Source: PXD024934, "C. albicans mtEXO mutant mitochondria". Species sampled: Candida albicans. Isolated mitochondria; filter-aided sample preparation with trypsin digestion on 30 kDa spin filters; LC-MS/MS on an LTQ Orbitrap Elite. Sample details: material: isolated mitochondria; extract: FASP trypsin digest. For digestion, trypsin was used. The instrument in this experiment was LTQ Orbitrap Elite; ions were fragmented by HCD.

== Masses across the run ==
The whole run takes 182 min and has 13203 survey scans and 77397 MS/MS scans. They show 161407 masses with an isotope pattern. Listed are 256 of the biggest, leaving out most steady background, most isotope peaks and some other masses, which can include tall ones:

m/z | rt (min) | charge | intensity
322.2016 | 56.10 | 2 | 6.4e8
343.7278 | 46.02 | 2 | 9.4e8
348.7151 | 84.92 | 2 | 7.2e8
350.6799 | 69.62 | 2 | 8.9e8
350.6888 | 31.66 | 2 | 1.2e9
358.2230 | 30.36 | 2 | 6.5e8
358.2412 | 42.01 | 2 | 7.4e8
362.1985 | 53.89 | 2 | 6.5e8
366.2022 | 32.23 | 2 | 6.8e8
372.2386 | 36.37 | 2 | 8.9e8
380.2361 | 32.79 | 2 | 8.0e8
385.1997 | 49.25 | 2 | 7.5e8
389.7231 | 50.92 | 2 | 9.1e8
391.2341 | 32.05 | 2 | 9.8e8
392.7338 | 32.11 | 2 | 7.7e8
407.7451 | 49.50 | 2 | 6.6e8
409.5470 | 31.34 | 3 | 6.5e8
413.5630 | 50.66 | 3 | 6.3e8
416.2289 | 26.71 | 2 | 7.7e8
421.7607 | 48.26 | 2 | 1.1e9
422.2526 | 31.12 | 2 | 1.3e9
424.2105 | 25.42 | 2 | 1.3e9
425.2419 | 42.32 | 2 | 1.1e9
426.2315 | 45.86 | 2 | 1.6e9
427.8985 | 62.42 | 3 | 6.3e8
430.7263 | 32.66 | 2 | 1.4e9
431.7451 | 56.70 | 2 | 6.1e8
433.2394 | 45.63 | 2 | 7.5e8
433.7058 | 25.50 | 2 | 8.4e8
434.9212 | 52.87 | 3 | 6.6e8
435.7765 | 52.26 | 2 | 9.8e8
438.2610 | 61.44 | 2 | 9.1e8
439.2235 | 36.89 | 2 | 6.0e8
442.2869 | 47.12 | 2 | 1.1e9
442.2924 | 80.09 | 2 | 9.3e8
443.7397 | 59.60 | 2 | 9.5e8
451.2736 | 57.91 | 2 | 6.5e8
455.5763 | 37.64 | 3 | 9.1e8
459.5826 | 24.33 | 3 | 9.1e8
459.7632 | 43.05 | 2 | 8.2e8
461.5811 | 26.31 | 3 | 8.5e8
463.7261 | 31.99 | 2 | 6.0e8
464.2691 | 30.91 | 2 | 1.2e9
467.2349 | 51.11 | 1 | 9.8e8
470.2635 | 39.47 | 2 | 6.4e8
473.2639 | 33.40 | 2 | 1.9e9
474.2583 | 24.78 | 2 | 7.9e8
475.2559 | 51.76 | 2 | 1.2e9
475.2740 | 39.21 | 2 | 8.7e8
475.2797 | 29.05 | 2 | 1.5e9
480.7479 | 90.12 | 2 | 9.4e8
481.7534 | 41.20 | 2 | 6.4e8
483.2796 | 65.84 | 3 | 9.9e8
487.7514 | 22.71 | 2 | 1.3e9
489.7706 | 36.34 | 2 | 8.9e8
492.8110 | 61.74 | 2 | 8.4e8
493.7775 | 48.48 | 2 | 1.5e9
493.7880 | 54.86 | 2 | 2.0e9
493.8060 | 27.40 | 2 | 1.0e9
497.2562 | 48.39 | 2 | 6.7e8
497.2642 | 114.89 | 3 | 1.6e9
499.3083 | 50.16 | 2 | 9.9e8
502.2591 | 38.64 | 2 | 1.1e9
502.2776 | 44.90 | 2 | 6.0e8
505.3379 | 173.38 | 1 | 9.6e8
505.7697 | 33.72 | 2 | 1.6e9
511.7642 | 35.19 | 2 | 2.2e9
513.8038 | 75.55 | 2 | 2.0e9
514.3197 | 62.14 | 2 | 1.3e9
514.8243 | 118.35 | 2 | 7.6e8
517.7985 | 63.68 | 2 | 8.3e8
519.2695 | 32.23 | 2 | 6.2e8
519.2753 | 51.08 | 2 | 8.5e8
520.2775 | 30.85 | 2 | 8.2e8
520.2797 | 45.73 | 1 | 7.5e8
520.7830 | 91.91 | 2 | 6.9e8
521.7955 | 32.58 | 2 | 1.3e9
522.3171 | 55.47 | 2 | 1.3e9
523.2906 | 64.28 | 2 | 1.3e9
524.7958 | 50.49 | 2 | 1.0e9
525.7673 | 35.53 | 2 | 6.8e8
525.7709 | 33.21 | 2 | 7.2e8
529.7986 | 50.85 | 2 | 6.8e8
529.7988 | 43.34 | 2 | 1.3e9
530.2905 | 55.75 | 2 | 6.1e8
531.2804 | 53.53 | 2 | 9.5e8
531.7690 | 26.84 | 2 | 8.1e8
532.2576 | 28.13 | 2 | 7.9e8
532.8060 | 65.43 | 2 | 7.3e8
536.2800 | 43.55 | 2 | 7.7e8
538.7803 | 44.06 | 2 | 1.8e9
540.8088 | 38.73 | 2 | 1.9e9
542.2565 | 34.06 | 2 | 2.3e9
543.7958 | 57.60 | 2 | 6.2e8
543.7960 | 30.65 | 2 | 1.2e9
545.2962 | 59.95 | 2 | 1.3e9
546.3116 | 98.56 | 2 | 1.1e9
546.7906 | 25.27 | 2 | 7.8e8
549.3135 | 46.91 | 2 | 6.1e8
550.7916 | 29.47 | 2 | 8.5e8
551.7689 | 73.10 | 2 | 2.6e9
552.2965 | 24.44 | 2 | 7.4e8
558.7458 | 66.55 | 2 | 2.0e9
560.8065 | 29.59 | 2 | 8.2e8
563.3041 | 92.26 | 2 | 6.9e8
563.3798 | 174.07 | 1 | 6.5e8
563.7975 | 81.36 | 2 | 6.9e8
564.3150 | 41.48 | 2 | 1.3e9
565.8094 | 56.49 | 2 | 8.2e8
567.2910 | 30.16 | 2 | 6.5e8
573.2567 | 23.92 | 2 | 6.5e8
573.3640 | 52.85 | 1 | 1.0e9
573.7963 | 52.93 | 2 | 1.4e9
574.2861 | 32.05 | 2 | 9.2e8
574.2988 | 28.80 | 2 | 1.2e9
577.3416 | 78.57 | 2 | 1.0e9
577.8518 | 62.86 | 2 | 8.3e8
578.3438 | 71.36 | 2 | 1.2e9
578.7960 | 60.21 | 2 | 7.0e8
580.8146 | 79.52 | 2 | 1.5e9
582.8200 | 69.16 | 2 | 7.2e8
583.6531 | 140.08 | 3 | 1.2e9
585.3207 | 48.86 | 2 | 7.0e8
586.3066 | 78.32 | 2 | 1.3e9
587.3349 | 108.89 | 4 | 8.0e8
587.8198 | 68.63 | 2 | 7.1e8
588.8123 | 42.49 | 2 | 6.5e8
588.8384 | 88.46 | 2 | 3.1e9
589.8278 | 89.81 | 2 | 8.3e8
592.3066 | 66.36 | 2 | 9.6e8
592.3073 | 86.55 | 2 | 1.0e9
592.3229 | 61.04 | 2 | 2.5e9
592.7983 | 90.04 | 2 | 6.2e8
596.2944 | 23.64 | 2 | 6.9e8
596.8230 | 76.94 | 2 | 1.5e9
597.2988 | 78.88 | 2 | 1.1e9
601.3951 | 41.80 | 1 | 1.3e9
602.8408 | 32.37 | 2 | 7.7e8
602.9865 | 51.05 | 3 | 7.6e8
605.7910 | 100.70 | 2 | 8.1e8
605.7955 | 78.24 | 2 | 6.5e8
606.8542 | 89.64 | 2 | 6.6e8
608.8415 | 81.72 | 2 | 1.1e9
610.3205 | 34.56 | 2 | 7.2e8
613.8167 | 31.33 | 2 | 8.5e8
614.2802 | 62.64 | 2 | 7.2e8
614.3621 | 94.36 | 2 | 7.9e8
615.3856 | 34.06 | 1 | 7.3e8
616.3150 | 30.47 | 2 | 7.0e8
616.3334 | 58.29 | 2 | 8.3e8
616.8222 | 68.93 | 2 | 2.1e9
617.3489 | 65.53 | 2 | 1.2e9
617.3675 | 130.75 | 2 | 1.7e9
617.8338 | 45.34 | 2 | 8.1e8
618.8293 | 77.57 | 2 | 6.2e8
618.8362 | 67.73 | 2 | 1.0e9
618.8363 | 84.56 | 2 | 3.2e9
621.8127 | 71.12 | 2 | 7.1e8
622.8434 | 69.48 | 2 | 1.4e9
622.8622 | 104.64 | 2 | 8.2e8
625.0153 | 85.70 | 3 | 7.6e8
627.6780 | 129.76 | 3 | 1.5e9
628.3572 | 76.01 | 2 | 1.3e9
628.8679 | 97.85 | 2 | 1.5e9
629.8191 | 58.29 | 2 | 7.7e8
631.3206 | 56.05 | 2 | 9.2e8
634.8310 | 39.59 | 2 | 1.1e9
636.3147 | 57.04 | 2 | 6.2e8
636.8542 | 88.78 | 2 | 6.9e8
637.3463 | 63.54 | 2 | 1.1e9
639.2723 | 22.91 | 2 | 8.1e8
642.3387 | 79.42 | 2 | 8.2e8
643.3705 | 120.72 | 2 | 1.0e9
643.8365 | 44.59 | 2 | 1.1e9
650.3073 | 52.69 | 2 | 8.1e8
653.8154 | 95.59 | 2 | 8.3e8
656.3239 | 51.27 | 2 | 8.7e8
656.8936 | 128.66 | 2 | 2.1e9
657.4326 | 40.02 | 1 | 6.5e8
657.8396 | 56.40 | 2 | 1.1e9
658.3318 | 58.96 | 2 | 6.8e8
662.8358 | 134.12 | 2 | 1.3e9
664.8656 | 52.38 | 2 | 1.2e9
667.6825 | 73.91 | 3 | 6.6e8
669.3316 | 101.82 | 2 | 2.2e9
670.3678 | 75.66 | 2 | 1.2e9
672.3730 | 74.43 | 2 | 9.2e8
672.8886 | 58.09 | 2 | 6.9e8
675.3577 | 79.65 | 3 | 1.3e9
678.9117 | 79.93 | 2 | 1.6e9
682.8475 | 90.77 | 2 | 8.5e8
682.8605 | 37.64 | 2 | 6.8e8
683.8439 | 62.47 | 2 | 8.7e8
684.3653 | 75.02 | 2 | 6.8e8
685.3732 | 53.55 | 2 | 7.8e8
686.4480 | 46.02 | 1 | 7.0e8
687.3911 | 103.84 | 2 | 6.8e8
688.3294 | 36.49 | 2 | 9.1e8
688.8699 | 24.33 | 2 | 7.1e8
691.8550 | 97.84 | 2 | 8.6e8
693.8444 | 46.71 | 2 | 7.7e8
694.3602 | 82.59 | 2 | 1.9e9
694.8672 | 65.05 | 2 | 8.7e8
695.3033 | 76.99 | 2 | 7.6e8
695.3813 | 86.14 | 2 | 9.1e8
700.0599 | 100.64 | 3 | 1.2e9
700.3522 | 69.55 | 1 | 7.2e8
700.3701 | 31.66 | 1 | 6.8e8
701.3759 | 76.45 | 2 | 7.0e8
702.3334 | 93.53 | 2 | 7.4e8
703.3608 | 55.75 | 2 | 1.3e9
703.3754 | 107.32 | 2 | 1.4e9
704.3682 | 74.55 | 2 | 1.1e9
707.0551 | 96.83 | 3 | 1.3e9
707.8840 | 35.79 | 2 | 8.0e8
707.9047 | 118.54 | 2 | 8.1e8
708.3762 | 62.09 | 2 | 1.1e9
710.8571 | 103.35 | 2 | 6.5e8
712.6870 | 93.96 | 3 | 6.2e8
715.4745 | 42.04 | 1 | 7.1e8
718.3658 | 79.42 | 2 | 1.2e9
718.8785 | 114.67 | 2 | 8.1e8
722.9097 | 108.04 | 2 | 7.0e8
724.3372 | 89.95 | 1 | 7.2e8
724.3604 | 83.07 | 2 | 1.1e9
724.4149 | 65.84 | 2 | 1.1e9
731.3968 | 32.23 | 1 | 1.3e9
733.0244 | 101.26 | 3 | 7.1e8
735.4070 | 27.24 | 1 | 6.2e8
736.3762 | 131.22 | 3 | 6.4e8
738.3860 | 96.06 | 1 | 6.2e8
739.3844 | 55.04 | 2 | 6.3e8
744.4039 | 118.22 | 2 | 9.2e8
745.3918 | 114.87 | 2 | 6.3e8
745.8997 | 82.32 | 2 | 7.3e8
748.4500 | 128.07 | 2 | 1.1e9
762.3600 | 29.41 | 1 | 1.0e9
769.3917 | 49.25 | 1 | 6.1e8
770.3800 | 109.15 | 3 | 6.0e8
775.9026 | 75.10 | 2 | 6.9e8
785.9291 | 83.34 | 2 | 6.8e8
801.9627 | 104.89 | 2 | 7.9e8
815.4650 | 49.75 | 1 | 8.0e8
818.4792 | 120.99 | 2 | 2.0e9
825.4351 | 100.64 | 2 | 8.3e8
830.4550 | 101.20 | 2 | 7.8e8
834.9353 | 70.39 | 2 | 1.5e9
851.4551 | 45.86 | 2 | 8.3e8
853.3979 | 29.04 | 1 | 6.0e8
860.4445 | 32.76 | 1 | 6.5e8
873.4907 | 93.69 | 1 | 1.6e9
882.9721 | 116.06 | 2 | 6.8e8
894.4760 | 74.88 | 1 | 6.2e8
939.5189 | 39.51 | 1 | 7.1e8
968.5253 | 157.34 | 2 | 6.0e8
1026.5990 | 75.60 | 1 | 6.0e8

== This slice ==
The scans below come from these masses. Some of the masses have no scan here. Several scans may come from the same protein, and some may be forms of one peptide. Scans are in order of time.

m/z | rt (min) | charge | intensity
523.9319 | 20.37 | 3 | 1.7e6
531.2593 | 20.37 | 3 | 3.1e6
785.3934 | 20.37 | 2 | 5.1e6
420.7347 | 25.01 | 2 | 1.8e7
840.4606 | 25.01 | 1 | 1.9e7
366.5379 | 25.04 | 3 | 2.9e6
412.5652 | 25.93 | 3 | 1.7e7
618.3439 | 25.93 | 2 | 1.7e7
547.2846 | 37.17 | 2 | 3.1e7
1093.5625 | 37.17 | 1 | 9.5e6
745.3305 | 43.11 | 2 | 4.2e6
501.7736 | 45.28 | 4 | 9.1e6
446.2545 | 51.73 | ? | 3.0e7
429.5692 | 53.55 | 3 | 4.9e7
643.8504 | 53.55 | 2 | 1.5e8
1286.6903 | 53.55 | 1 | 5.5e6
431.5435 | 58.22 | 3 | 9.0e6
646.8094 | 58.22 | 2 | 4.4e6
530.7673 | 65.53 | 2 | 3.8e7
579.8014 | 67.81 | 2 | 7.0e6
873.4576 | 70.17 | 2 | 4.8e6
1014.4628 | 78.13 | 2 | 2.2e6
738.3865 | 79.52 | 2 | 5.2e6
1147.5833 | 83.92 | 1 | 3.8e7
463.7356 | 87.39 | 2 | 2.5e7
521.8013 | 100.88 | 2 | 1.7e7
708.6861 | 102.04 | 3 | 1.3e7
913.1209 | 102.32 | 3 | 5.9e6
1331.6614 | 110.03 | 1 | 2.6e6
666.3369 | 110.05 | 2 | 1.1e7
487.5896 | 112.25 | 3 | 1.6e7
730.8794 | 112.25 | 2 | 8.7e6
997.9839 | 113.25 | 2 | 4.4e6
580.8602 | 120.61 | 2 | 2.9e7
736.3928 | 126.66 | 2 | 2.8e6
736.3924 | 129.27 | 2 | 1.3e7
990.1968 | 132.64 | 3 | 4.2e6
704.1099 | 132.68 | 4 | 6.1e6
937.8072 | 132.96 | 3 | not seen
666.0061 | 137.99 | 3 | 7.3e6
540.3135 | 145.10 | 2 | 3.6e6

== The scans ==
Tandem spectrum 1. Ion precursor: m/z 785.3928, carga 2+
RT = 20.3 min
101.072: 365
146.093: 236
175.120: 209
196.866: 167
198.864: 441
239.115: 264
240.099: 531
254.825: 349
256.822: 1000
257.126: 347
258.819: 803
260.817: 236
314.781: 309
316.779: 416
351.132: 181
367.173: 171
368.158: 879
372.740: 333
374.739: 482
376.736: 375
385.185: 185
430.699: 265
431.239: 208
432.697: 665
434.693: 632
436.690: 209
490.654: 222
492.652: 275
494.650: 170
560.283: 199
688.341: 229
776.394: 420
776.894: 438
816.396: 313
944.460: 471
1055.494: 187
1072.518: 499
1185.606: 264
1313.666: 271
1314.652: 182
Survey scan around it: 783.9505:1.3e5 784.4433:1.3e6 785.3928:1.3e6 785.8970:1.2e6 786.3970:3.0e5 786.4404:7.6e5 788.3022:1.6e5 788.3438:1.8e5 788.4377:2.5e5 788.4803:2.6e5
Annotated peaks: 175.12 y1 +R, 431.24 y3 +QQ, 560.28 y4 +E, 688.34 y5 +Q, 816.40 y6 +Q, 944.46 y7 +Q, 1072.52 y8 +Q, 1185.61 y9 +L, 1313.67 y10 +Q, 257.13 b2 +QQ, 385.19 b3 +Q, 1055.49 y8-17, 239.12 b2-18, 240.10 b2-17, 367.17 b3-18, 368.16 b3-17, 101.07 a1, 776.39 p-18^2, 776.89 p-18^2 13C
Matches:
* QQQLQQQQEQQR (confidence 99%)

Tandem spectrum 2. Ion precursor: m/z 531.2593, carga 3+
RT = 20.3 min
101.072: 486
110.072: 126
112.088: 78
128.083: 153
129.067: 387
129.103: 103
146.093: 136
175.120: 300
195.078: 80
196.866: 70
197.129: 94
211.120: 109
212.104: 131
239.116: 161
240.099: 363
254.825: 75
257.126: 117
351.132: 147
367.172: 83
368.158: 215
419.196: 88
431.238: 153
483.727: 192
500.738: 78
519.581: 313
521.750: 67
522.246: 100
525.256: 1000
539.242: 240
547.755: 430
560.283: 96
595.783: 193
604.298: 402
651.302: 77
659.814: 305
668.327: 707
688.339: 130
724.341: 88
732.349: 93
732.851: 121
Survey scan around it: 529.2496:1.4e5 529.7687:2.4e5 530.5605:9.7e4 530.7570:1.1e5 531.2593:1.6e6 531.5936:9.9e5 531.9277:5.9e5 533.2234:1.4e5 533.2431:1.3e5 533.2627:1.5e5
Annotated peaks: no ion series assigned
Matches: unassigned

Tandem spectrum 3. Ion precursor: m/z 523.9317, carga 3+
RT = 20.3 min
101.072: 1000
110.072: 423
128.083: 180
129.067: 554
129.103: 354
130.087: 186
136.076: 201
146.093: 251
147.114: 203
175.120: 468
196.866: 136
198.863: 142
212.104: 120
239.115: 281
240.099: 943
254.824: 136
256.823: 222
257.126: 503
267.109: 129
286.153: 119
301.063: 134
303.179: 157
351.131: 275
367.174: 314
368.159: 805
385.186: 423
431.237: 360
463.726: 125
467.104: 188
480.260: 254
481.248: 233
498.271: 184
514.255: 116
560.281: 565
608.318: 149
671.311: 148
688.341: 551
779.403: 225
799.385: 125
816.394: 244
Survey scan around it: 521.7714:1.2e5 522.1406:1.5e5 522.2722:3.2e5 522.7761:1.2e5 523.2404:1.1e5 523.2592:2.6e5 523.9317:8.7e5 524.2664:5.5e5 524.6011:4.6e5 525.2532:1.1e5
The same neutral mass as scan 1, at another charge and at about the same time. The peaks in common include scan 1's b2, b3, y1, y3, y4, y5 and y6.
Annotated peaks: 175.12 y1 +R, 303.18 y2 +Q, 431.24 y3 +Q, 560.28 y4 +E, 688.34 y5 +Q, 816.39 y6 +Q, 257.13 b2 +QQ, 385.19 b3 +Q, 498.27 b4 +L, 286.15 y2-17, 671.31 y5-17, 463.73 y7-18^2, 239.12 b2-18, 240.10 b2-17, 367.17 b3-18, 368.16 b3-17, 480.26 b4-18, 481.25 b4-17, 608.32 b5-18, 101.07 a1
Matches:
* QQQLQQQQEQQR (confidence 99%)

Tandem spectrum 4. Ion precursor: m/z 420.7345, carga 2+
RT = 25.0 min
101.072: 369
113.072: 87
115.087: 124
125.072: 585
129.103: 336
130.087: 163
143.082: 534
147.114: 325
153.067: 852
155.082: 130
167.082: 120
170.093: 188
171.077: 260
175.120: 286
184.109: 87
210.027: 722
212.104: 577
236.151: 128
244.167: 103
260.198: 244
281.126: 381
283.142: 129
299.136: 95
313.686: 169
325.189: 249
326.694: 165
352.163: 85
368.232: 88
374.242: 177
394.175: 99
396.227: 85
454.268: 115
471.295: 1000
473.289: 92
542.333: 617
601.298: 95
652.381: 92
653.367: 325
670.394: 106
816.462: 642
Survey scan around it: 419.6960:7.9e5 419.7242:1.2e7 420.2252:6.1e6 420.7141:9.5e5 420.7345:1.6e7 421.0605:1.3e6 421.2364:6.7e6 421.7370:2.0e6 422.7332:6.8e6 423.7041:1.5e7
Annotated peaks: 147.11 y1 +K, 260.20 y2 +L, 374.24 y3 +N, 471.30 y4 +P, 236.15 y4^2, 542.33 y5 +A, 212.10 b2 +PN, 299.14 b3 +S, 129.10 y1-18, 130.09 y1-17, 454.27 y4-17, 281.13 b3-18, 352.16 b4-18, 184.11 a2, 283.14 APN internal, 325.19 PNL internal, 396.23 APNL internal
Matches:
* PNSAPNLK (confidence 99%)

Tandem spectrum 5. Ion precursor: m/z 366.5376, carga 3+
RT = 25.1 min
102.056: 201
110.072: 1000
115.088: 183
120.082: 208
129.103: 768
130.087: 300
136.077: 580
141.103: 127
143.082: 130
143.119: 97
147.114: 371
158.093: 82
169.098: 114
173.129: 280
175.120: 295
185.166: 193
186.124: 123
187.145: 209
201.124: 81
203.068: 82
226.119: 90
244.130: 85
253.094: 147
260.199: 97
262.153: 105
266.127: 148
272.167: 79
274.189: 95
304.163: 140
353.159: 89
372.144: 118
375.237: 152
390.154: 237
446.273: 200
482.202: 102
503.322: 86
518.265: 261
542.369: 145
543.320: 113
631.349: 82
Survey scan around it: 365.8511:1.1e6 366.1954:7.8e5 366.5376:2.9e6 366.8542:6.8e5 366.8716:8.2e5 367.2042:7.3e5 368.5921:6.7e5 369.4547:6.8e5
Annotated peaks: 147.11 y1 +K, 260.20 y2 +L, 503.32 y4 +DK, 266.13 b2 +HQ, 353.16 b3 +S, 482.20 b4 +E, 129.10 y1-18, 130.09 y1-17, 102.06 imm(E), 110.07 imm(H)
Matches:
* HQSELDKLK (confidence 99%)

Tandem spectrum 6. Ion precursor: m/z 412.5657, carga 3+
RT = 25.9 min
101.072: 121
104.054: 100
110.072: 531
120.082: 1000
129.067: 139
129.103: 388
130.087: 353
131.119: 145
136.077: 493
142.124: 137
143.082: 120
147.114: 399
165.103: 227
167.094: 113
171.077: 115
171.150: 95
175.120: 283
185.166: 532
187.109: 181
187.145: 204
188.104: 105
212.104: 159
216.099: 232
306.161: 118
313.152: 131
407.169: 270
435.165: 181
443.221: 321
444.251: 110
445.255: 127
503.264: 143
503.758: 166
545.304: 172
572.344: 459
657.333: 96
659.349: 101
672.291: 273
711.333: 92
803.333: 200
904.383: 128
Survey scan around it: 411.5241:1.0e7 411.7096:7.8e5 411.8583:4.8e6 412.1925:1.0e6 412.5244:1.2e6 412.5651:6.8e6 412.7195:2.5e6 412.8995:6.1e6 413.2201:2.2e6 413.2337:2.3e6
Annotated peaks: 147.11 y1 +K, 572.34 y5, 129.10 y1-18, 130.09 y1-17, 503.26 y9-18^2, 503.76 y9-17^2, 185.17 a2, 313.15 PNT internal, 101.07 imm(Q), 110.07 imm(H)
Matches:
* VLQEGHPNTLK (confidence 60%)

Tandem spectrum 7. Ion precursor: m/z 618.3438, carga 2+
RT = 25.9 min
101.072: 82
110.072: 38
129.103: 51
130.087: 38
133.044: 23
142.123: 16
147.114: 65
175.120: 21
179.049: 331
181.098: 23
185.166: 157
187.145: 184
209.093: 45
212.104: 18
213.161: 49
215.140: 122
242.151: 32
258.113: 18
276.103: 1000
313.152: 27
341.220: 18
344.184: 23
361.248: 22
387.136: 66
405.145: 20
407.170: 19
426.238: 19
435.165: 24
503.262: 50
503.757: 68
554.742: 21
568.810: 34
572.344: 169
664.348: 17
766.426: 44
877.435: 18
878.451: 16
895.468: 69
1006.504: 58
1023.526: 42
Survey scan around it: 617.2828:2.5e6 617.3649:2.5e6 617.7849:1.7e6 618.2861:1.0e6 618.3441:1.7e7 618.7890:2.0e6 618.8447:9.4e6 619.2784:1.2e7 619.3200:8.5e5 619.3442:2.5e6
Annotated peaks: 147.11 y1 +K, 361.25 y3 +TL, 572.34 y5 +PN, 766.43 y7 +GH, 895.47 y8 +E, 1023.53 y9 +Q, 568.81 y10^2 +L, 213.16 b2 +VL, 341.22 b3 +Q, 664.35 b6 +EGH, 129.10 y1-18, 130.09 y1-17, 1006.50 y9-17, 503.26 y9-18^2, 503.76 y9-17^2, 185.17 a2, 313.15 PNT internal, 426.24 PNTL internal, 101.07 imm(Q), 110.07 imm(H)
Matches:
* VLQEGHPNTLK (confidence 99%)

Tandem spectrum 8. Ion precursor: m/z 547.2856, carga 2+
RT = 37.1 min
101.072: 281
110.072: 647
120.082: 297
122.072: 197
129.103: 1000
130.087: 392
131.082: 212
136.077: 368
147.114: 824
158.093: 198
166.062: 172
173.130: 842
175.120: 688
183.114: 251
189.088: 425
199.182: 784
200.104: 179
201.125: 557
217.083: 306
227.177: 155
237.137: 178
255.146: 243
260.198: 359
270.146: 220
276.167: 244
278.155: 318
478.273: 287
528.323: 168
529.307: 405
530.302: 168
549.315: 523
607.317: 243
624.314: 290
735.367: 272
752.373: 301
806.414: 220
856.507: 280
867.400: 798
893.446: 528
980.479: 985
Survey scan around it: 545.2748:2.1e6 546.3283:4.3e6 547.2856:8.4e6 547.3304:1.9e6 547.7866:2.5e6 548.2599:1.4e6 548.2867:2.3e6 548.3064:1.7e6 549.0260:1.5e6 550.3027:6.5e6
Annotated peaks: 147.11 y1 +K, 278.16 y2 +M, 478.27 y4 +SI, 607.32 y5 +E, 806.41 y7 +AQ, 893.45 y8 +S, 980.48 y9 +S, 201.13 b2 +IS, 129.10 y1-18, 130.09 y1-17, 183.11 b2-18, 270.15 b3-18, 173.13 a2, 101.07 imm(Q)
Matches:
* ISSAQESIMK (confidence 99%)

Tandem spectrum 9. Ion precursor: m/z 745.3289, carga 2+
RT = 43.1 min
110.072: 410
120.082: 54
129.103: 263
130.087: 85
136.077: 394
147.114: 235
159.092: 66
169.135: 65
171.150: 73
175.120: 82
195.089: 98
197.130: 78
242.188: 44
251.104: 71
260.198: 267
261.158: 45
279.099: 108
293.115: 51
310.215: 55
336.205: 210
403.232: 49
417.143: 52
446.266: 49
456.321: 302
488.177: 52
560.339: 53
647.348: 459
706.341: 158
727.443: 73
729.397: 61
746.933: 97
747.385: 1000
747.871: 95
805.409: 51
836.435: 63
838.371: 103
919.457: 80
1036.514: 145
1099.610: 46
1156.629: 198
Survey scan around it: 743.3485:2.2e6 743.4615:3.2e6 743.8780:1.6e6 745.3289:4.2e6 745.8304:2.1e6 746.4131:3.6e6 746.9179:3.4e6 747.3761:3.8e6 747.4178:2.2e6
Annotated peaks: 147.11 y1 +K, 403.23 y4 +GAQ, 706.34 y7 +SSE, 805.41 y8 +V, 919.46 y9 +N, 279.10 b2 +YD, 129.10 y1-18, 130.09 y1-17, 251.10 a2, 136.08 imm(Y)
Matches:
* YDYENVSSEGAQK (confidence 99%)

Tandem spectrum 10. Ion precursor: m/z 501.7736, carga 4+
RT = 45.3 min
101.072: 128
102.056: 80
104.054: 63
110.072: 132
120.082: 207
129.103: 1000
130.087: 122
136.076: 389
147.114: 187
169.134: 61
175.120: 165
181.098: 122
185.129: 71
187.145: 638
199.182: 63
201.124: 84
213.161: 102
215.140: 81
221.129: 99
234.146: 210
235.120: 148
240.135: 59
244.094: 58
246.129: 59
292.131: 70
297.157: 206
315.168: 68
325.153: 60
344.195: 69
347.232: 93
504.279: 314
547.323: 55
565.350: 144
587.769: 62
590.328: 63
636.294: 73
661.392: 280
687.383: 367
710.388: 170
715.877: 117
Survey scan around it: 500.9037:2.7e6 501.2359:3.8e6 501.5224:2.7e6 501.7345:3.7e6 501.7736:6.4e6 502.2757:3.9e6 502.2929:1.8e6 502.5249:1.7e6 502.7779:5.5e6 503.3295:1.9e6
Annotated peaks: 175.12 y1 +R, 590.33 y6, 687.38 y7 +P, 344.20 y7^2, 715.88 y13^2, 215.14 b2 +TI, 187.15 a2, 101.07 imm(Q), 102.06 imm(E), 120.08 imm(F)
Matches:
* TIETKPFQDQKPGTSGLR via the M+1 peak (confidence 90%)

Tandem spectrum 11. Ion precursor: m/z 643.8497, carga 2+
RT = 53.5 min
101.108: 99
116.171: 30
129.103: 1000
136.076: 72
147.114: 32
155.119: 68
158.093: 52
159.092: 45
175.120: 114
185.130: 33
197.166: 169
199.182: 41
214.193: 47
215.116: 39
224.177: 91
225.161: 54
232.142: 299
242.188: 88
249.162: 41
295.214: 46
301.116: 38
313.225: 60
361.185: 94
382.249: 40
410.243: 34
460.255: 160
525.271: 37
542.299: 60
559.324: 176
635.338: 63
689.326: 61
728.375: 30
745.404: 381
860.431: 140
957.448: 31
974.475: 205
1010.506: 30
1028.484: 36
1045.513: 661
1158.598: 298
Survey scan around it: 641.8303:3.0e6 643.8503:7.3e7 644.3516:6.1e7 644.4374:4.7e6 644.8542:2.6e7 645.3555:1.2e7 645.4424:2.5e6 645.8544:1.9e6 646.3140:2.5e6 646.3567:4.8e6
Annotated peaks: 175.12 y1 +R, 232.14 y2 +G, 361.19 y3 +E, 460.26 y4 +V, 559.32 y5 +V, 745.40 y6 +W, 860.43 y7 +D, 974.48 y8 +N, 1045.51 y9 +A, 1158.60 y10 +L, 242.19 b2 +KL, 313.23 b3 +A, 542.30 b5 +ND, 728.38 b6 +W, 158.09 y1-17, 215.12 y2-17, 957.45 y8-17, 1028.48 y9-17, 224.18 b2-18, 225.16 b2-17, 295.21 b3-18, 410.24 b4-17, 525.27 b5-17, 101.11 a1, 214.19 a2, 635.34 p-17^2, 185.13 LA internal, 301.12 AND internal, 159.09 imm(W)
Matches:
* KLANDWVVEGR (confidence 99%)

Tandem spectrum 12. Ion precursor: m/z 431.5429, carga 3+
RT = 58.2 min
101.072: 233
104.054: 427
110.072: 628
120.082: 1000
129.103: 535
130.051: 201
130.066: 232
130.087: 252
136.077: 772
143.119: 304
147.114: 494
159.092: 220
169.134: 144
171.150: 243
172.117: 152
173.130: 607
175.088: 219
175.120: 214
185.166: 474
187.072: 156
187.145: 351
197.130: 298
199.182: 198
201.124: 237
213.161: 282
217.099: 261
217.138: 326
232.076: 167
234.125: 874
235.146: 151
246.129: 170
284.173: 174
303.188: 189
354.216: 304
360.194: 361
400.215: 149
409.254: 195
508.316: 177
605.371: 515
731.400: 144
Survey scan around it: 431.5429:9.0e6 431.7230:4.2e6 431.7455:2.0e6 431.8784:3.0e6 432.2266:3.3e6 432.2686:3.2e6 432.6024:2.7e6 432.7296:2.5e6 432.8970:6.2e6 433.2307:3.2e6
Annotated peaks: 147.11 y1 +K, 284.17 y2 +H, 232.08 b2 +AC(cam), 129.10 y1-18, 130.09 y1-17, 110.07 imm(H), 136.08 imm(Y), 159.09 imm(W)
Matches:
* AC(cam)IVYTWDHK (confidence 90%)

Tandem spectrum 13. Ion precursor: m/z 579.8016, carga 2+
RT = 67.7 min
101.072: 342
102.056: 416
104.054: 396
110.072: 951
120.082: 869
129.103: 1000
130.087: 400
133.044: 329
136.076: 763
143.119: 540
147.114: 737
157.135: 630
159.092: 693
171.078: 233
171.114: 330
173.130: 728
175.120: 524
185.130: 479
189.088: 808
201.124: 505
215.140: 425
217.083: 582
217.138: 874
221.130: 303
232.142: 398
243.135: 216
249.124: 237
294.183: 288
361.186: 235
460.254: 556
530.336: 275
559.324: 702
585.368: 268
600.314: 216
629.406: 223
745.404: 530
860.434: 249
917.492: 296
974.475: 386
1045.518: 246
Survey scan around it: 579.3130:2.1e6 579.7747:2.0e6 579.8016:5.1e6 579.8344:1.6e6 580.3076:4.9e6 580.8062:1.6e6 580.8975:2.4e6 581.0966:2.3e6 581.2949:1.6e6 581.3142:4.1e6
Relative to scan 11, this peptide measures about 128.10 Da lighter. Shared peaks include scan 11's y2, y3, y4, y5, y6, y7, y8 and y9. Shifted by that mass: that scan's b3 to 185.13 (b2 here).
Annotated peaks: 175.12 y1 +R, 232.14 y2 +G, 361.19 y3 +E, 460.25 y4 +V, 559.32 y5 +V, 745.40 y6 +W, 860.43 y7 +D, 974.48 y8 +N, 1045.52 y9 +A, 185.13 b2 +LA, 157.14 a2, 102.06 imm(E), 159.09 imm(W)
Matches:
* LANDWVVEGR (confidence 99%)

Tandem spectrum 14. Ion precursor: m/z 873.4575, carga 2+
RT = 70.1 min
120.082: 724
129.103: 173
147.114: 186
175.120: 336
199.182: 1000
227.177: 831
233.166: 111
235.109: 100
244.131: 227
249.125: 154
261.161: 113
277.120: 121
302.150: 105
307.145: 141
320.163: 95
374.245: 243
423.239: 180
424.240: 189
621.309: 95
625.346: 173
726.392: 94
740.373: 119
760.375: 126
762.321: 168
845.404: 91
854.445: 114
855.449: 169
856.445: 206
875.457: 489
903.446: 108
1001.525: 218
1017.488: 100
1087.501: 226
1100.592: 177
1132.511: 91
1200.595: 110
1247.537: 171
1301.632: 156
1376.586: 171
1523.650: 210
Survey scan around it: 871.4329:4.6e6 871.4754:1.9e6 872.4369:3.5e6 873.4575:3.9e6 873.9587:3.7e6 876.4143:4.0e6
Annotated peaks: 147.11 y1 +K, 307.15 y2 +C(cam), 621.31 y5 +SNL, 845.40 y7 +SH, 1087.50 y9 +NQ, 1200.60 y10 +I, 1301.63 y11 +T, 760.38 y13^2 +FA, 227.18 b2 +LI, 374.25 b3 +F, 129.10 y1-18, 199.18 a2, 233.17 IF-28 internal, 261.16 IF internal, 302.15 FAT-18 internal, 320.16 FAT internal, 120.08 imm(F)
Matches:
* LIFATINQSHSNLC(cam)K (confidence 99%)

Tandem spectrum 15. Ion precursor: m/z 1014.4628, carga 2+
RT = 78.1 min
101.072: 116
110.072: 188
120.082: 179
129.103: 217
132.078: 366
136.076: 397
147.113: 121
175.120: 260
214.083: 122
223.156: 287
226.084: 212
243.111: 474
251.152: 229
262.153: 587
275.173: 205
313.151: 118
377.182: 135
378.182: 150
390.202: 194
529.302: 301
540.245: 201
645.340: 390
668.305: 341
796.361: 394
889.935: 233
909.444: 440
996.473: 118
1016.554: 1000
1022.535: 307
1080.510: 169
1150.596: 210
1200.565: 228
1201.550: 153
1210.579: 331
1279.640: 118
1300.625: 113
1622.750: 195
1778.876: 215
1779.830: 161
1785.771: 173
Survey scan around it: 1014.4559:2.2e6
Annotated peaks: 175.12 y1 +R, 262.15 y2 +S, 377.18 y3 +D, 540.25 y4 +Y, 668.31 y5 +Q, 796.36 y6 +Q, 909.44 y7 +L, 1022.54 y8 +L, 1150.60 y9 +Q, 1622.75 y13, 243.11 b2 +NQ, 226.08 b2-17, 378.18 a3, 101.07 imm(Q), 136.08 imm(Y)
Matches:
* NQYDNDQQLLQQYDSR (confidence 99%)

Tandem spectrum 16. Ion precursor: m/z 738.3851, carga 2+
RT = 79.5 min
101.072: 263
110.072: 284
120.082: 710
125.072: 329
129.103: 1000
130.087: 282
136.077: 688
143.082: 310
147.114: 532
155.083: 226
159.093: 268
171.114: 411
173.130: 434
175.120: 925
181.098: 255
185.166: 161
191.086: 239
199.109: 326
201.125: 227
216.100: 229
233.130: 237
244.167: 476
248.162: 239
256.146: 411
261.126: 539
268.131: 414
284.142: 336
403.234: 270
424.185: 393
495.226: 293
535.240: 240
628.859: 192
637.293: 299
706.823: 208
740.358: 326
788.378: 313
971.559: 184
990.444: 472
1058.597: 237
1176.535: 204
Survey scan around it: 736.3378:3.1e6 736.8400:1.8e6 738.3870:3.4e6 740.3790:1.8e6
Annotated peaks: 147.11 y1 +K, 403.23 y4 +AAN, 971.56 y10, 1058.60 y11 +S, 129.10 y1-18, 130.09 y1-17, 191.09 a2
Matches:
* SMPTSGAIDLVAANK via the M+1 peak (confidence 75%)

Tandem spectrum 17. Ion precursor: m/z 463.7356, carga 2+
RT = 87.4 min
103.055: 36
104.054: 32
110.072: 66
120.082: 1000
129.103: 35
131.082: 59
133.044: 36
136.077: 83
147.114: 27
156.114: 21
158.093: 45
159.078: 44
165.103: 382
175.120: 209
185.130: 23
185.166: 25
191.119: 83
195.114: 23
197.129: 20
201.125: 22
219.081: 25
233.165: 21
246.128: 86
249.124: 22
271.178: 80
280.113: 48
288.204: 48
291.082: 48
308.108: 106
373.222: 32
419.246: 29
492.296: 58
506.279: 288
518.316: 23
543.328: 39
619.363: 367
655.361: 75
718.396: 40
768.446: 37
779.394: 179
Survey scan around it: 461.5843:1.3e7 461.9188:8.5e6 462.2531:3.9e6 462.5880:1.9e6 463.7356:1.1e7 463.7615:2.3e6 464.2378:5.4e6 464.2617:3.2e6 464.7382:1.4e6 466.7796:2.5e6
Annotated peaks: 175.12 y1 +R, 288.20 y2 +L, 419.25 y3 +M, 506.28 y4 +S, 619.36 y5 +I, 779.39 y6 +C(cam), 308.11 b2 +FC(cam), 158.09 y1-17, 271.18 y2-17, 280.11 a2, 201.13 IS internal, 219.08 SM internal, 104.05 imm(M), 120.08 imm(F), 133.04 imm(C(cam))
Matches:
* FC(cam)ISMLR (confidence 99%)

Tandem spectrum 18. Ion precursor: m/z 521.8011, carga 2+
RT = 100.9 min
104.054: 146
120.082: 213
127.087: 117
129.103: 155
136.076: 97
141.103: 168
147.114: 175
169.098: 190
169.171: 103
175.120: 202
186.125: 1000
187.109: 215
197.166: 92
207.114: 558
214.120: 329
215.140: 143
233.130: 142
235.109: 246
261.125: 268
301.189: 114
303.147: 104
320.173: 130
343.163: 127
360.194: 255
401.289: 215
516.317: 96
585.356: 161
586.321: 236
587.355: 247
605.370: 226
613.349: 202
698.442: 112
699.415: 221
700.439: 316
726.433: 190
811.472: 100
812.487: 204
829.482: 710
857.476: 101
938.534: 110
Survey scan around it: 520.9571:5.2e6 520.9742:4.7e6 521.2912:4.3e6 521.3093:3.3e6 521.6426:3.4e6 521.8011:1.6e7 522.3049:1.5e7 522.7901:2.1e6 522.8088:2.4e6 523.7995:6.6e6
Annotated peaks: 175.12 y1 +R, 401.29 y3 +LI, 516.32 y4 +D, 587.36 y5 +A, 700.44 y6 +L, 829.48 y7 +E, 214.12 b2 +NV, 343.16 b3 +E, 811.47 y7-18, 186.13 a2
Matches:
* NVELADLIR (confidence 99%)

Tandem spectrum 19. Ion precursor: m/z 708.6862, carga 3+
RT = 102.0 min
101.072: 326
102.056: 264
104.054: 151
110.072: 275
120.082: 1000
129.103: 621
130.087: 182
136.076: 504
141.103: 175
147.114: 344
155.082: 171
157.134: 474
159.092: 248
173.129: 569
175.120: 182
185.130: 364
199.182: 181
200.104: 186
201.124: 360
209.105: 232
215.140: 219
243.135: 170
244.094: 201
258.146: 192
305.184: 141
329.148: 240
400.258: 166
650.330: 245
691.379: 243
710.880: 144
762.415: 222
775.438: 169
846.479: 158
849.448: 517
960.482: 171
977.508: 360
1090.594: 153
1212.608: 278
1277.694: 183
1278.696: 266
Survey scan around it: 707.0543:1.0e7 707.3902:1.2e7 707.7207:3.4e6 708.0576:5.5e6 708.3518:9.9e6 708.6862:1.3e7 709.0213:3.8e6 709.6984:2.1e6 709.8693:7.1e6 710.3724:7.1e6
Annotated peaks: 147.11 y1 +K, 305.18 y3 +AS, 775.44 y7, 846.48 y8 +A, 201.12 b2 +SL, 129.10 y1-18, 130.09 y1-17, 400.26 y4-18, 173.13 a2, 101.07 imm(Q), 102.06 imm(E), 104.05 imm(M)
Matches:
* SLENEMSALNSTATQQIASK via the M+1 peak (confidence 85%)

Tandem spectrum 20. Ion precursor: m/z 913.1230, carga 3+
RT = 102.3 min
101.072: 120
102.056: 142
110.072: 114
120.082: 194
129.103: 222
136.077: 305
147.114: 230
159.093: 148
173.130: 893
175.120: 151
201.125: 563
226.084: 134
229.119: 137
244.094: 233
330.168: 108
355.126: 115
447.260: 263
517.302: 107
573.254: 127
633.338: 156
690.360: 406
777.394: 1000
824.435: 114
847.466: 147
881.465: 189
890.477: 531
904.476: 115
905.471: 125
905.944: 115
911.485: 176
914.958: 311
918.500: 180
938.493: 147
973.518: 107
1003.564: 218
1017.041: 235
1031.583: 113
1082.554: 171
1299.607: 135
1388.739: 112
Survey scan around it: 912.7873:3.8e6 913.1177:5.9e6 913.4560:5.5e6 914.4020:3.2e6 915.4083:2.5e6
Annotated peaks: 147.11 y1 +K, 517.30 y4 +EQI, 847.47 y7 +SKD, 918.50 y8 +A, 1031.58 y9 +I, 1388.74 y12 +TQQ, 824.44 y15^2 +STA, 881.47 y16^2 +N, 973.52 y18^2 +AL, 1017.04 y19^2 +S, 1082.55 y20^2 +M, 201.13 b2 +SL, 330.17 b3 +E, 573.25 b5 +NE, 129.10 y1-18, 173.13 a2, 101.07 imm(Q), 102.06 imm(E)
Matches:
* SLENEMSALNSTATQQIASKDEQIK via the M+1 peak (confidence 99%)

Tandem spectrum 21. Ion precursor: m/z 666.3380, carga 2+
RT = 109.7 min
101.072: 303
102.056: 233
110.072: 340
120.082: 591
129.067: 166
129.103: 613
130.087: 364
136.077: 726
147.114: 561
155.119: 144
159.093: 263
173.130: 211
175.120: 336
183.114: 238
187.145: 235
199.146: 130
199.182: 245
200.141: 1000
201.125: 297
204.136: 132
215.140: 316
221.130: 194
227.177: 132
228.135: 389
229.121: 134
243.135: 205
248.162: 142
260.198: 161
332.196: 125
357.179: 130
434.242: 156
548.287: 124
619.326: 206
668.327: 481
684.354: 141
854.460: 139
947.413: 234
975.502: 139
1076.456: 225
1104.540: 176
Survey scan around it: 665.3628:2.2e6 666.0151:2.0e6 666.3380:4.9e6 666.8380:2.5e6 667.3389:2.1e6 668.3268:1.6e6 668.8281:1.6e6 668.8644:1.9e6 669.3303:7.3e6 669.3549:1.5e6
Annotated peaks: 147.11 y1 +K, 248.16 y2 +T, 434.24 y3 +W, 548.29 y4 +N, 619.33 y5 +A, 975.50 y8 +DQI, 1104.54 y9 +E, 228.14 b2 +NL, 357.18 b3 +E, 129.10 y1-18, 130.09 y1-17, 200.14 a2, 101.07 imm(Q), 102.06 imm(E), 159.09 imm(W)
Matches:
* NLEDQIANWTK (confidence 99%)

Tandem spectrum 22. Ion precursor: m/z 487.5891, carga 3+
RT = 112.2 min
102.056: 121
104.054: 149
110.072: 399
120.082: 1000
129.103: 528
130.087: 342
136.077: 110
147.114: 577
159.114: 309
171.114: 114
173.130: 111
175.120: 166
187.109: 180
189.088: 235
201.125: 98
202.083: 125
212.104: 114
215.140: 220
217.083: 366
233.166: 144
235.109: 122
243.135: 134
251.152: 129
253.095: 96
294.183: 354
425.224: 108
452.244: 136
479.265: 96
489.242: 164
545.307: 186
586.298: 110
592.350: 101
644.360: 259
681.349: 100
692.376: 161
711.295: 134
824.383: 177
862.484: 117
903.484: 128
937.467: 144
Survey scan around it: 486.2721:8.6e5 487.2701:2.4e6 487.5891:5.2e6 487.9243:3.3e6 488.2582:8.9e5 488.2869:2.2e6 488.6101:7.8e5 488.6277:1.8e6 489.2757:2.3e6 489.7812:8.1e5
Annotated peaks: 147.11 y1 +K, 294.18 y2 +F, 425.22 y3 +M, 903.48 y7, 452.24 y7^2, 681.35 y11^2, 187.11 b2 +VS, 129.10 y1-18, 130.09 y1-17, 159.11 a2, 189.09 SE-28 internal, 215.14 EL-28 internal, 217.08 SE internal, 243.14 EL internal, 253.10 HD internal, 479.27 HDLL internal, 102.06 imm(E), 104.05 imm(M), 110.07 imm(H), 120.08 imm(F)
Matches:
* VSELEHDLLMFK (confidence 99%)

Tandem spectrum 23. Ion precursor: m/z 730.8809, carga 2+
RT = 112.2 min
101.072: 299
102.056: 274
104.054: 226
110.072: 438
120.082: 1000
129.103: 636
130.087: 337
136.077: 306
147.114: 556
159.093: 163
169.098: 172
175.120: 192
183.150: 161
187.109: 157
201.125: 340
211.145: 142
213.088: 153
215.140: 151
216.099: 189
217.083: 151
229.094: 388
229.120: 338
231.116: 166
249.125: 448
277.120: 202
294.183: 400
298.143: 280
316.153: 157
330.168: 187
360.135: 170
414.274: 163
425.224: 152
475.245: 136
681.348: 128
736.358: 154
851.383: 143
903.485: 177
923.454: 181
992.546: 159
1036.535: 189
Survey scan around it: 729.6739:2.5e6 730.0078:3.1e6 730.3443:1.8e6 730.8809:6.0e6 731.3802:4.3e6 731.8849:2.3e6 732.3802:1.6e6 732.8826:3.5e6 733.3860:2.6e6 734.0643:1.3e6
Same neutral mass as scan 22, at another charge and at about the same time. Recurring here: that scan's b2, y1, y2, y3, y7 and y11^2.
Annotated peaks: 147.11 y1 +K, 294.18 y2 +F, 425.22 y3 +M, 903.49 y7, 681.35 y11^2, 187.11 b2 +VS, 316.15 b3 +E, 923.45 b8, 1036.54 b9 +L, 129.10 y1-18, 130.09 y1-17, 169.10 b2-18, 298.14 b3-18, 201.13 DL-28 internal, 217.08 SE internal, 229.12 DL internal, 330.17 SEL internal, 102.06 imm(E), 104.05 imm(M), 110.07 imm(H), 120.08 imm(F)
Matches:
* VSELEHDLLMFK (confidence 99%)

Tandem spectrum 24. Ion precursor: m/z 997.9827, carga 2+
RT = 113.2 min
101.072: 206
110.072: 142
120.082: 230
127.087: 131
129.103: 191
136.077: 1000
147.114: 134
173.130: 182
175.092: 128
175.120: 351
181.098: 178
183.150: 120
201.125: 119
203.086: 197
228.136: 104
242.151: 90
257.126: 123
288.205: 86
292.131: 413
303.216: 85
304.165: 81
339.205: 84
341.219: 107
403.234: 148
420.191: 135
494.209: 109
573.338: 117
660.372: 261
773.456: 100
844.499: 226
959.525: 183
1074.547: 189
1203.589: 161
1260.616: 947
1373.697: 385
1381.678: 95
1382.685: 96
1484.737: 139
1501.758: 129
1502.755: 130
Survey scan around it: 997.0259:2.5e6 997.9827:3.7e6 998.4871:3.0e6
Annotated peaks: 175.12 y1 +R, 304.17 y2 +E, 403.23 y3 +V, 573.34 y5 +GL, 660.37 y6 +S, 773.46 y7 +L, 844.50 y8 +A, 959.53 y9 +D, 1074.55 y10 +D, 1203.59 y11 +E, 1260.62 y12 +G, 1373.70 y13 +L, 1501.76 y14 +Q, 203.09 b2 +AM, 494.21 b4 +YQ, 1484.74 y14-17, 175.09 a2, 173.13 LS-28 internal, 201.13 LS internal, 242.15 QL internal, 257.13 QQ internal, 292.13 YQ internal, 420.19 YQQ internal, 101.07 imm(Q), 136.08 imm(Y), 1502.76 y14 13C
Matches:
* AMYQQLGEDDALSGLVER (confidence 99%)

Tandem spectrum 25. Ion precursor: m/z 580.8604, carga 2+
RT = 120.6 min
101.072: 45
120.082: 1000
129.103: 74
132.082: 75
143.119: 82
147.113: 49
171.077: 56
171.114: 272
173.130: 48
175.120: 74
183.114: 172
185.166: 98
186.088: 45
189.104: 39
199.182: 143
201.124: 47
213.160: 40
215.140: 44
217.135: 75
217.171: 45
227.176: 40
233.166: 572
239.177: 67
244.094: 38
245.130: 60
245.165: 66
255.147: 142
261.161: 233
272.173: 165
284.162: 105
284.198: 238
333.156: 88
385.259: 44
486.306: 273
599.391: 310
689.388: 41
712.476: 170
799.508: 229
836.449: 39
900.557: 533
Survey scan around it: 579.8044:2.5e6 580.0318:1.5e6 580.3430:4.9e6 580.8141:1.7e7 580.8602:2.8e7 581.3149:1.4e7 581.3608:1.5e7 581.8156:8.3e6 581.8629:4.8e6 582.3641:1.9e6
Annotated peaks: 175.12 y1 +R, 272.17 y2 +P, 385.26 y3 +I, 486.31 y4 +T, 599.39 y5 +I, 712.48 y6 +L, 799.51 y7 +S, 900.56 y8 +T, 261.16 b2 +FL, 255.15 y2-17, 233.17 a2, 173.13 SL-28 internal, 183.11 SL-18 internal, 199.18 LI-28 internal, 201.12 SL internal, 215.14 LT internal, 227.18 LI internal, 120.08 imm(F)
Matches:
* FLTSLITIPR (confidence 99%)

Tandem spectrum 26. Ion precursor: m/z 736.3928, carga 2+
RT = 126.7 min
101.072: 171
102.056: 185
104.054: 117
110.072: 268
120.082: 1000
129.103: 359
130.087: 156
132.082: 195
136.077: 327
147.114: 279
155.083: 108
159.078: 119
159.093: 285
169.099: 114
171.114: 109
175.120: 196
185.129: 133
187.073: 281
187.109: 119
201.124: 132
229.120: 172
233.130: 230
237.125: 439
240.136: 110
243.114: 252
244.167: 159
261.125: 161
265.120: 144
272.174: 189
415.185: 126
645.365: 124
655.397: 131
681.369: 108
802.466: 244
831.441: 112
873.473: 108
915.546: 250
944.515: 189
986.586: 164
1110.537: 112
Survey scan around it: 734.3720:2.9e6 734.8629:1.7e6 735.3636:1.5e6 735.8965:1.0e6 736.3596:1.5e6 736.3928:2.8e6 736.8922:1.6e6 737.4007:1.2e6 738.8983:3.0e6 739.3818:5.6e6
Annotated peaks: 147.11 y1 +K, 645.37 y6, 873.47 y8 +VE, 944.52 y9 +A, 187.07 b2 +GE, 415.19 b4 +LD, 129.10 y1-18, 130.09 y1-17, 159.08 a2, 102.06 imm(E)
Matches:
* GELDIAVEEAANLK (confidence 90%)
Probably co-isolated: EEGPAALFNGIVPR [z=2] - 175.12 y1, 272.17 y2, 655.40 y6, 802.47 y7, 915.55 y8, 986.59 y9

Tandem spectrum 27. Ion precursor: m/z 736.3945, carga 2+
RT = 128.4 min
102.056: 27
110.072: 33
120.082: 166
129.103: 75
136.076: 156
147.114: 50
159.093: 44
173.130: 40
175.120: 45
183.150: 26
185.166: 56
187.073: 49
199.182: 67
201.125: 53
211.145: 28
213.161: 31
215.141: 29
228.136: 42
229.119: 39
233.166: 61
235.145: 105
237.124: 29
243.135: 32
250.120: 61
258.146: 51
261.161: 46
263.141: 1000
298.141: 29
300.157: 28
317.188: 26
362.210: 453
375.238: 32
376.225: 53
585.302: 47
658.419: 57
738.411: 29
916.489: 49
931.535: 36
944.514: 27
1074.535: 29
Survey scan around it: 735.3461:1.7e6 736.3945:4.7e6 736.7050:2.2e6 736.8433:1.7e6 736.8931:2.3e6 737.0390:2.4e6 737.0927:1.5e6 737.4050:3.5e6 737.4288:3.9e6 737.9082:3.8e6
Same precursor as scan 26, but 2 min later. Recurring here: scan 26's b2, y1 and y9.
Annotated peaks: 147.11 y1 +K, 944.51 y9, 187.07 b2 +GE, 300.16 b3 +L, 129.10 y1-18, 102.06 imm(E)
Matches:
* GELDIAVEEAANLK (confidence 90%)

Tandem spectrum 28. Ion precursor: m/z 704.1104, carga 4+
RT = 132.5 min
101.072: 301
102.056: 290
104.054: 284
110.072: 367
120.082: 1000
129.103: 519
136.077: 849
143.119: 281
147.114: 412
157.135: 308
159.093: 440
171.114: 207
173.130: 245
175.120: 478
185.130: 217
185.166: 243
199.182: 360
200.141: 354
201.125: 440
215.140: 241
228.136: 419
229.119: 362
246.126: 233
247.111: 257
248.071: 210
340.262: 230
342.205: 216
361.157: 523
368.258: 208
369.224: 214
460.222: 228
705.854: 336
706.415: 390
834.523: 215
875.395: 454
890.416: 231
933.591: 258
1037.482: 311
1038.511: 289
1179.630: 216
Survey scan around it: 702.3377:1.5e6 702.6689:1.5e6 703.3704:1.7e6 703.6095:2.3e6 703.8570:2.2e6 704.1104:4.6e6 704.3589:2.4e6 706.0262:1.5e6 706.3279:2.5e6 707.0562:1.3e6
Annotated peaks: no ion series assigned
Matches: none found

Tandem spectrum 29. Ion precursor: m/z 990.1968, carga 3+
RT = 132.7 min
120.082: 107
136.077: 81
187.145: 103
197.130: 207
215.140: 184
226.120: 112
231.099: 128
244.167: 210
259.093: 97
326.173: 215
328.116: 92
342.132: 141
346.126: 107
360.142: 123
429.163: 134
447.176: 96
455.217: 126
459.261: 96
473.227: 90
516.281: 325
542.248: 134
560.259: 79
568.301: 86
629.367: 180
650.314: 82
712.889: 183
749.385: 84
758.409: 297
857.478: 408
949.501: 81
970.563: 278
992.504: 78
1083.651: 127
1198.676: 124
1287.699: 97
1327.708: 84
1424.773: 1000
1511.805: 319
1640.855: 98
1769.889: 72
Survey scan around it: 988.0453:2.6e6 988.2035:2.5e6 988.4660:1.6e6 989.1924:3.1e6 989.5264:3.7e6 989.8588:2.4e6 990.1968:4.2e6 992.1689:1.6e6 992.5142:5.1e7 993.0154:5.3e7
Annotated peaks: no ion series assigned
Matches: no confident match

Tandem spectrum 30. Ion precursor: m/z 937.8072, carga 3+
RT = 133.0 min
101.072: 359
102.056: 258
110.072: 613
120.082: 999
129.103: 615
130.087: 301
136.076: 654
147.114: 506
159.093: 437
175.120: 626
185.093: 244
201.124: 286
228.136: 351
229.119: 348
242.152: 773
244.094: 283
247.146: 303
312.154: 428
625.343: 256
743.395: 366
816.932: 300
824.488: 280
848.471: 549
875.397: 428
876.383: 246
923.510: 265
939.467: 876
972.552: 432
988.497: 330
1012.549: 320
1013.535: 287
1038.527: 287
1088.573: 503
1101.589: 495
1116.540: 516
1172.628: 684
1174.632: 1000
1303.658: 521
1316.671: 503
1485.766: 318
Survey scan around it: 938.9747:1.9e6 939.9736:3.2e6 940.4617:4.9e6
Annotated peaks: 175.12 y1 +R, 625.34 y5, 923.51 y8 +NAL, 1038.53 y9 +D, 875.40 b7, 1116.54 b9 +LQ, 101.07 imm(Q), 102.06 imm(E), 110.07 imm(H)
Matches:
* LRDTEMELQITNESLDNALAELHR (confidence 90%)

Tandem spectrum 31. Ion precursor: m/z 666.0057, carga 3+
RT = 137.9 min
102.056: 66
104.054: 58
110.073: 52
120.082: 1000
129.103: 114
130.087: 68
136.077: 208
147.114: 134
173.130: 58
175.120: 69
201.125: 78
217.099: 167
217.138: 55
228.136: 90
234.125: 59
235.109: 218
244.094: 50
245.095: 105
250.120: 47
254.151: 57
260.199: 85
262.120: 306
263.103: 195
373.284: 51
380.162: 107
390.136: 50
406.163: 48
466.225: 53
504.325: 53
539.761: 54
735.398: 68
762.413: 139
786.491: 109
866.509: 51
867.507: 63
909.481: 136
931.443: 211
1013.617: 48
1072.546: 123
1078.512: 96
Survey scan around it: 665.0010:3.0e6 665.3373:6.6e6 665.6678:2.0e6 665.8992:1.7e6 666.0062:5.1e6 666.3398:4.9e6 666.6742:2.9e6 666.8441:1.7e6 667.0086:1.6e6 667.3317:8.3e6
Annotated peaks: 175.12 y1 +R, 931.44 y9, 466.23 y9^2, 1078.51 y10 +F, 539.76 y10^2, 263.10 b2 +DF, 245.10 b2-18, 235.11 a2, 173.13 SL-28 internal, 201.13 SL internal, 110.07 imm(H), 120.08 imm(F), 136.08 imm(Y)
Matches:
* DFIASLATVFPSHGSAYGR (confidence 60%)

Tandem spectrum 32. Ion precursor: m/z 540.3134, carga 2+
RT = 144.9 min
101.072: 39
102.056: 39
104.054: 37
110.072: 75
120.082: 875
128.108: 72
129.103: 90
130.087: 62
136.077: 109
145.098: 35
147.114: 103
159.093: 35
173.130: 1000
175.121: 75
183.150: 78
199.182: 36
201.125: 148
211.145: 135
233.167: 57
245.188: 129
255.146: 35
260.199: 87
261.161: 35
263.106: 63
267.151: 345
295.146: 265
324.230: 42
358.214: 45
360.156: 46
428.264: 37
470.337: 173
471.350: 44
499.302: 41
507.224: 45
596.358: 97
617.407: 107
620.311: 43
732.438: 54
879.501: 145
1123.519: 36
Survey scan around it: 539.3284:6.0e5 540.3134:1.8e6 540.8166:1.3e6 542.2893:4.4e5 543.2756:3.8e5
Annotated peaks: 147.11 y1 +K, 260.20 y2 +I, 470.34 y4 +PL, 617.41 y5 +F, 732.44 y6 +D, 879.50 y7 +F, 201.13 b2 +SI, 129.10 y1-18, 130.09 y1-17, 173.13 a2, 183.15 PL-28 internal, 211.15 PL internal, 233.17 IF-28 internal, 261.16 IF internal, 263.11 FD internal, 324.23 PLI internal, 358.21 FPL internal, 360.16 DFP internal, 507.22 FDFP internal, 120.08 imm(F)
Matches:
* SIFDFPLIK (confidence 99%)

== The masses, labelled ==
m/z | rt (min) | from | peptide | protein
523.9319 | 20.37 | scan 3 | QQQLQQQQEQQR | SLA2
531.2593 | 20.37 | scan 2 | unlabelled | -
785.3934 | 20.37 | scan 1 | QQQLQQQQEQQR | SLA2
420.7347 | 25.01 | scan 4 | PNSAPNLK | SLA2
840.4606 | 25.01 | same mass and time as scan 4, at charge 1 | PNSAPNLK | SLA2
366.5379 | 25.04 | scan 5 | HQSELDKLK | SLA2
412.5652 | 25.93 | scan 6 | VLQEGHPNTLK (uncertain) | SLA2, if the peptide is right
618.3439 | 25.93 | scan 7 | VLQEGHPNTLK | SLA2
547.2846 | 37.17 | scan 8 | ISSAQESIMK | SLA2
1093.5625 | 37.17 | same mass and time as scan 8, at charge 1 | ISSAQESIMK | SLA2
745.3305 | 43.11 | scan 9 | YDYENVSSEGAQK | PGM2
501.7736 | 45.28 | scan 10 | TIETKPFQDQKPGTSGLR via the M+1 peak | PGM2
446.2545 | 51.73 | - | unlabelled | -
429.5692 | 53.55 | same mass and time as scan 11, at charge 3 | KLANDWVVEGR | MIC60
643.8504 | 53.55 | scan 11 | KLANDWVVEGR | MIC60
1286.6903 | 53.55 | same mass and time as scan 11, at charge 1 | KLANDWVVEGR | MIC60
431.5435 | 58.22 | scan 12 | AC(cam)IVYTWDHK | SLA2
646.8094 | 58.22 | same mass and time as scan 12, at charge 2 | AC(cam)IVYTWDHK | SLA2
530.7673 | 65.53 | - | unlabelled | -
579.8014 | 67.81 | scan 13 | LANDWVVEGR | MIC60
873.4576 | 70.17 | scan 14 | LIFATINQSHSNLC(cam)K | SLA2
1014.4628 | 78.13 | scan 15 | NQYDNDQQLLQQYDSR | SLA2
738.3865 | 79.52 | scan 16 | SMPTSGAIDLVAANK via the M+1 peak (uncertain) | PGM2, if the peptide is right
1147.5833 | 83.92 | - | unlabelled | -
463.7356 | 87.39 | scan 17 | FC(cam)ISMLR | SLA2
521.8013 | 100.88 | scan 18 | NVELADLIR | SLA2
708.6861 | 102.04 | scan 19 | SLENEMSALNSTATQQIASK via the M+1 peak | SLA2
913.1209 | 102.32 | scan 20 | SLENEMSALNSTATQQIASKDEQIK via the M+1 peak | SLA2
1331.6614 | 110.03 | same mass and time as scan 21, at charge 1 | NLEDQIANWTK | SLA2
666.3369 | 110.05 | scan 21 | NLEDQIANWTK | SLA2
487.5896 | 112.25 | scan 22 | VSELEHDLLMFK | SLA2
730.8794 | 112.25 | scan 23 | VSELEHDLLMFK | SLA2
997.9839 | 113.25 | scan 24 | AMYQQLGEDDALSGLVER | SLA2
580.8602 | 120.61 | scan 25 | FLTSLITIPR | SLA2
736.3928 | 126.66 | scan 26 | GELDIAVEEAANLK | MIC60
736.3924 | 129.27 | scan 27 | GELDIAVEEAANLK | MIC60
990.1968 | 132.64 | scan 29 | unlabelled | -
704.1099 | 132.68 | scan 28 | unlabelled | -
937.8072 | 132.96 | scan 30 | LRDTEMELQITNESLDNALAELHR | SLA2
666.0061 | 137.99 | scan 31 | DFIASLATVFPSHGSAYGR (uncertain) | SLA2, if the peptide is right
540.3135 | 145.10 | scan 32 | SIFDFPLIK | PGM2

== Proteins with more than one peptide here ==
- Scans 1, 3, 4, 5, 7, 8, 12, 14, 15, 17, 18, 19, 20, 21, 22, 23, 24, 25 and 30: 17 peptides of Sla2p (SLA2, A0A1D8PRF5). These scans cover residues 30-39, 70-80, 168-182, 199-223, 243-252, 254-261, 341-352, 386-413, 416-451, 481-490, 502-510, 562-570 and 593-616 of its 1063 residues. Scans 6 and 31 may belong here too.
- Scans 9, 10 and 32: 3 peptides of phosphoglucomutase (alpha-D-glucose-1,6-bisphosphate-dependent) (PGM2, A0A1D8PSA9). These scans cover residues 8-25, 195-203 and 431-443 of its 560 residues. Scan 16 may belong here too.
- Scans 11, 13, 26 and 27: 3 peptides of MICOS complex subunit MIC60 (MIC60, Q5A044). These scans cover residues 520-533 and 538-548 of its 567 residues.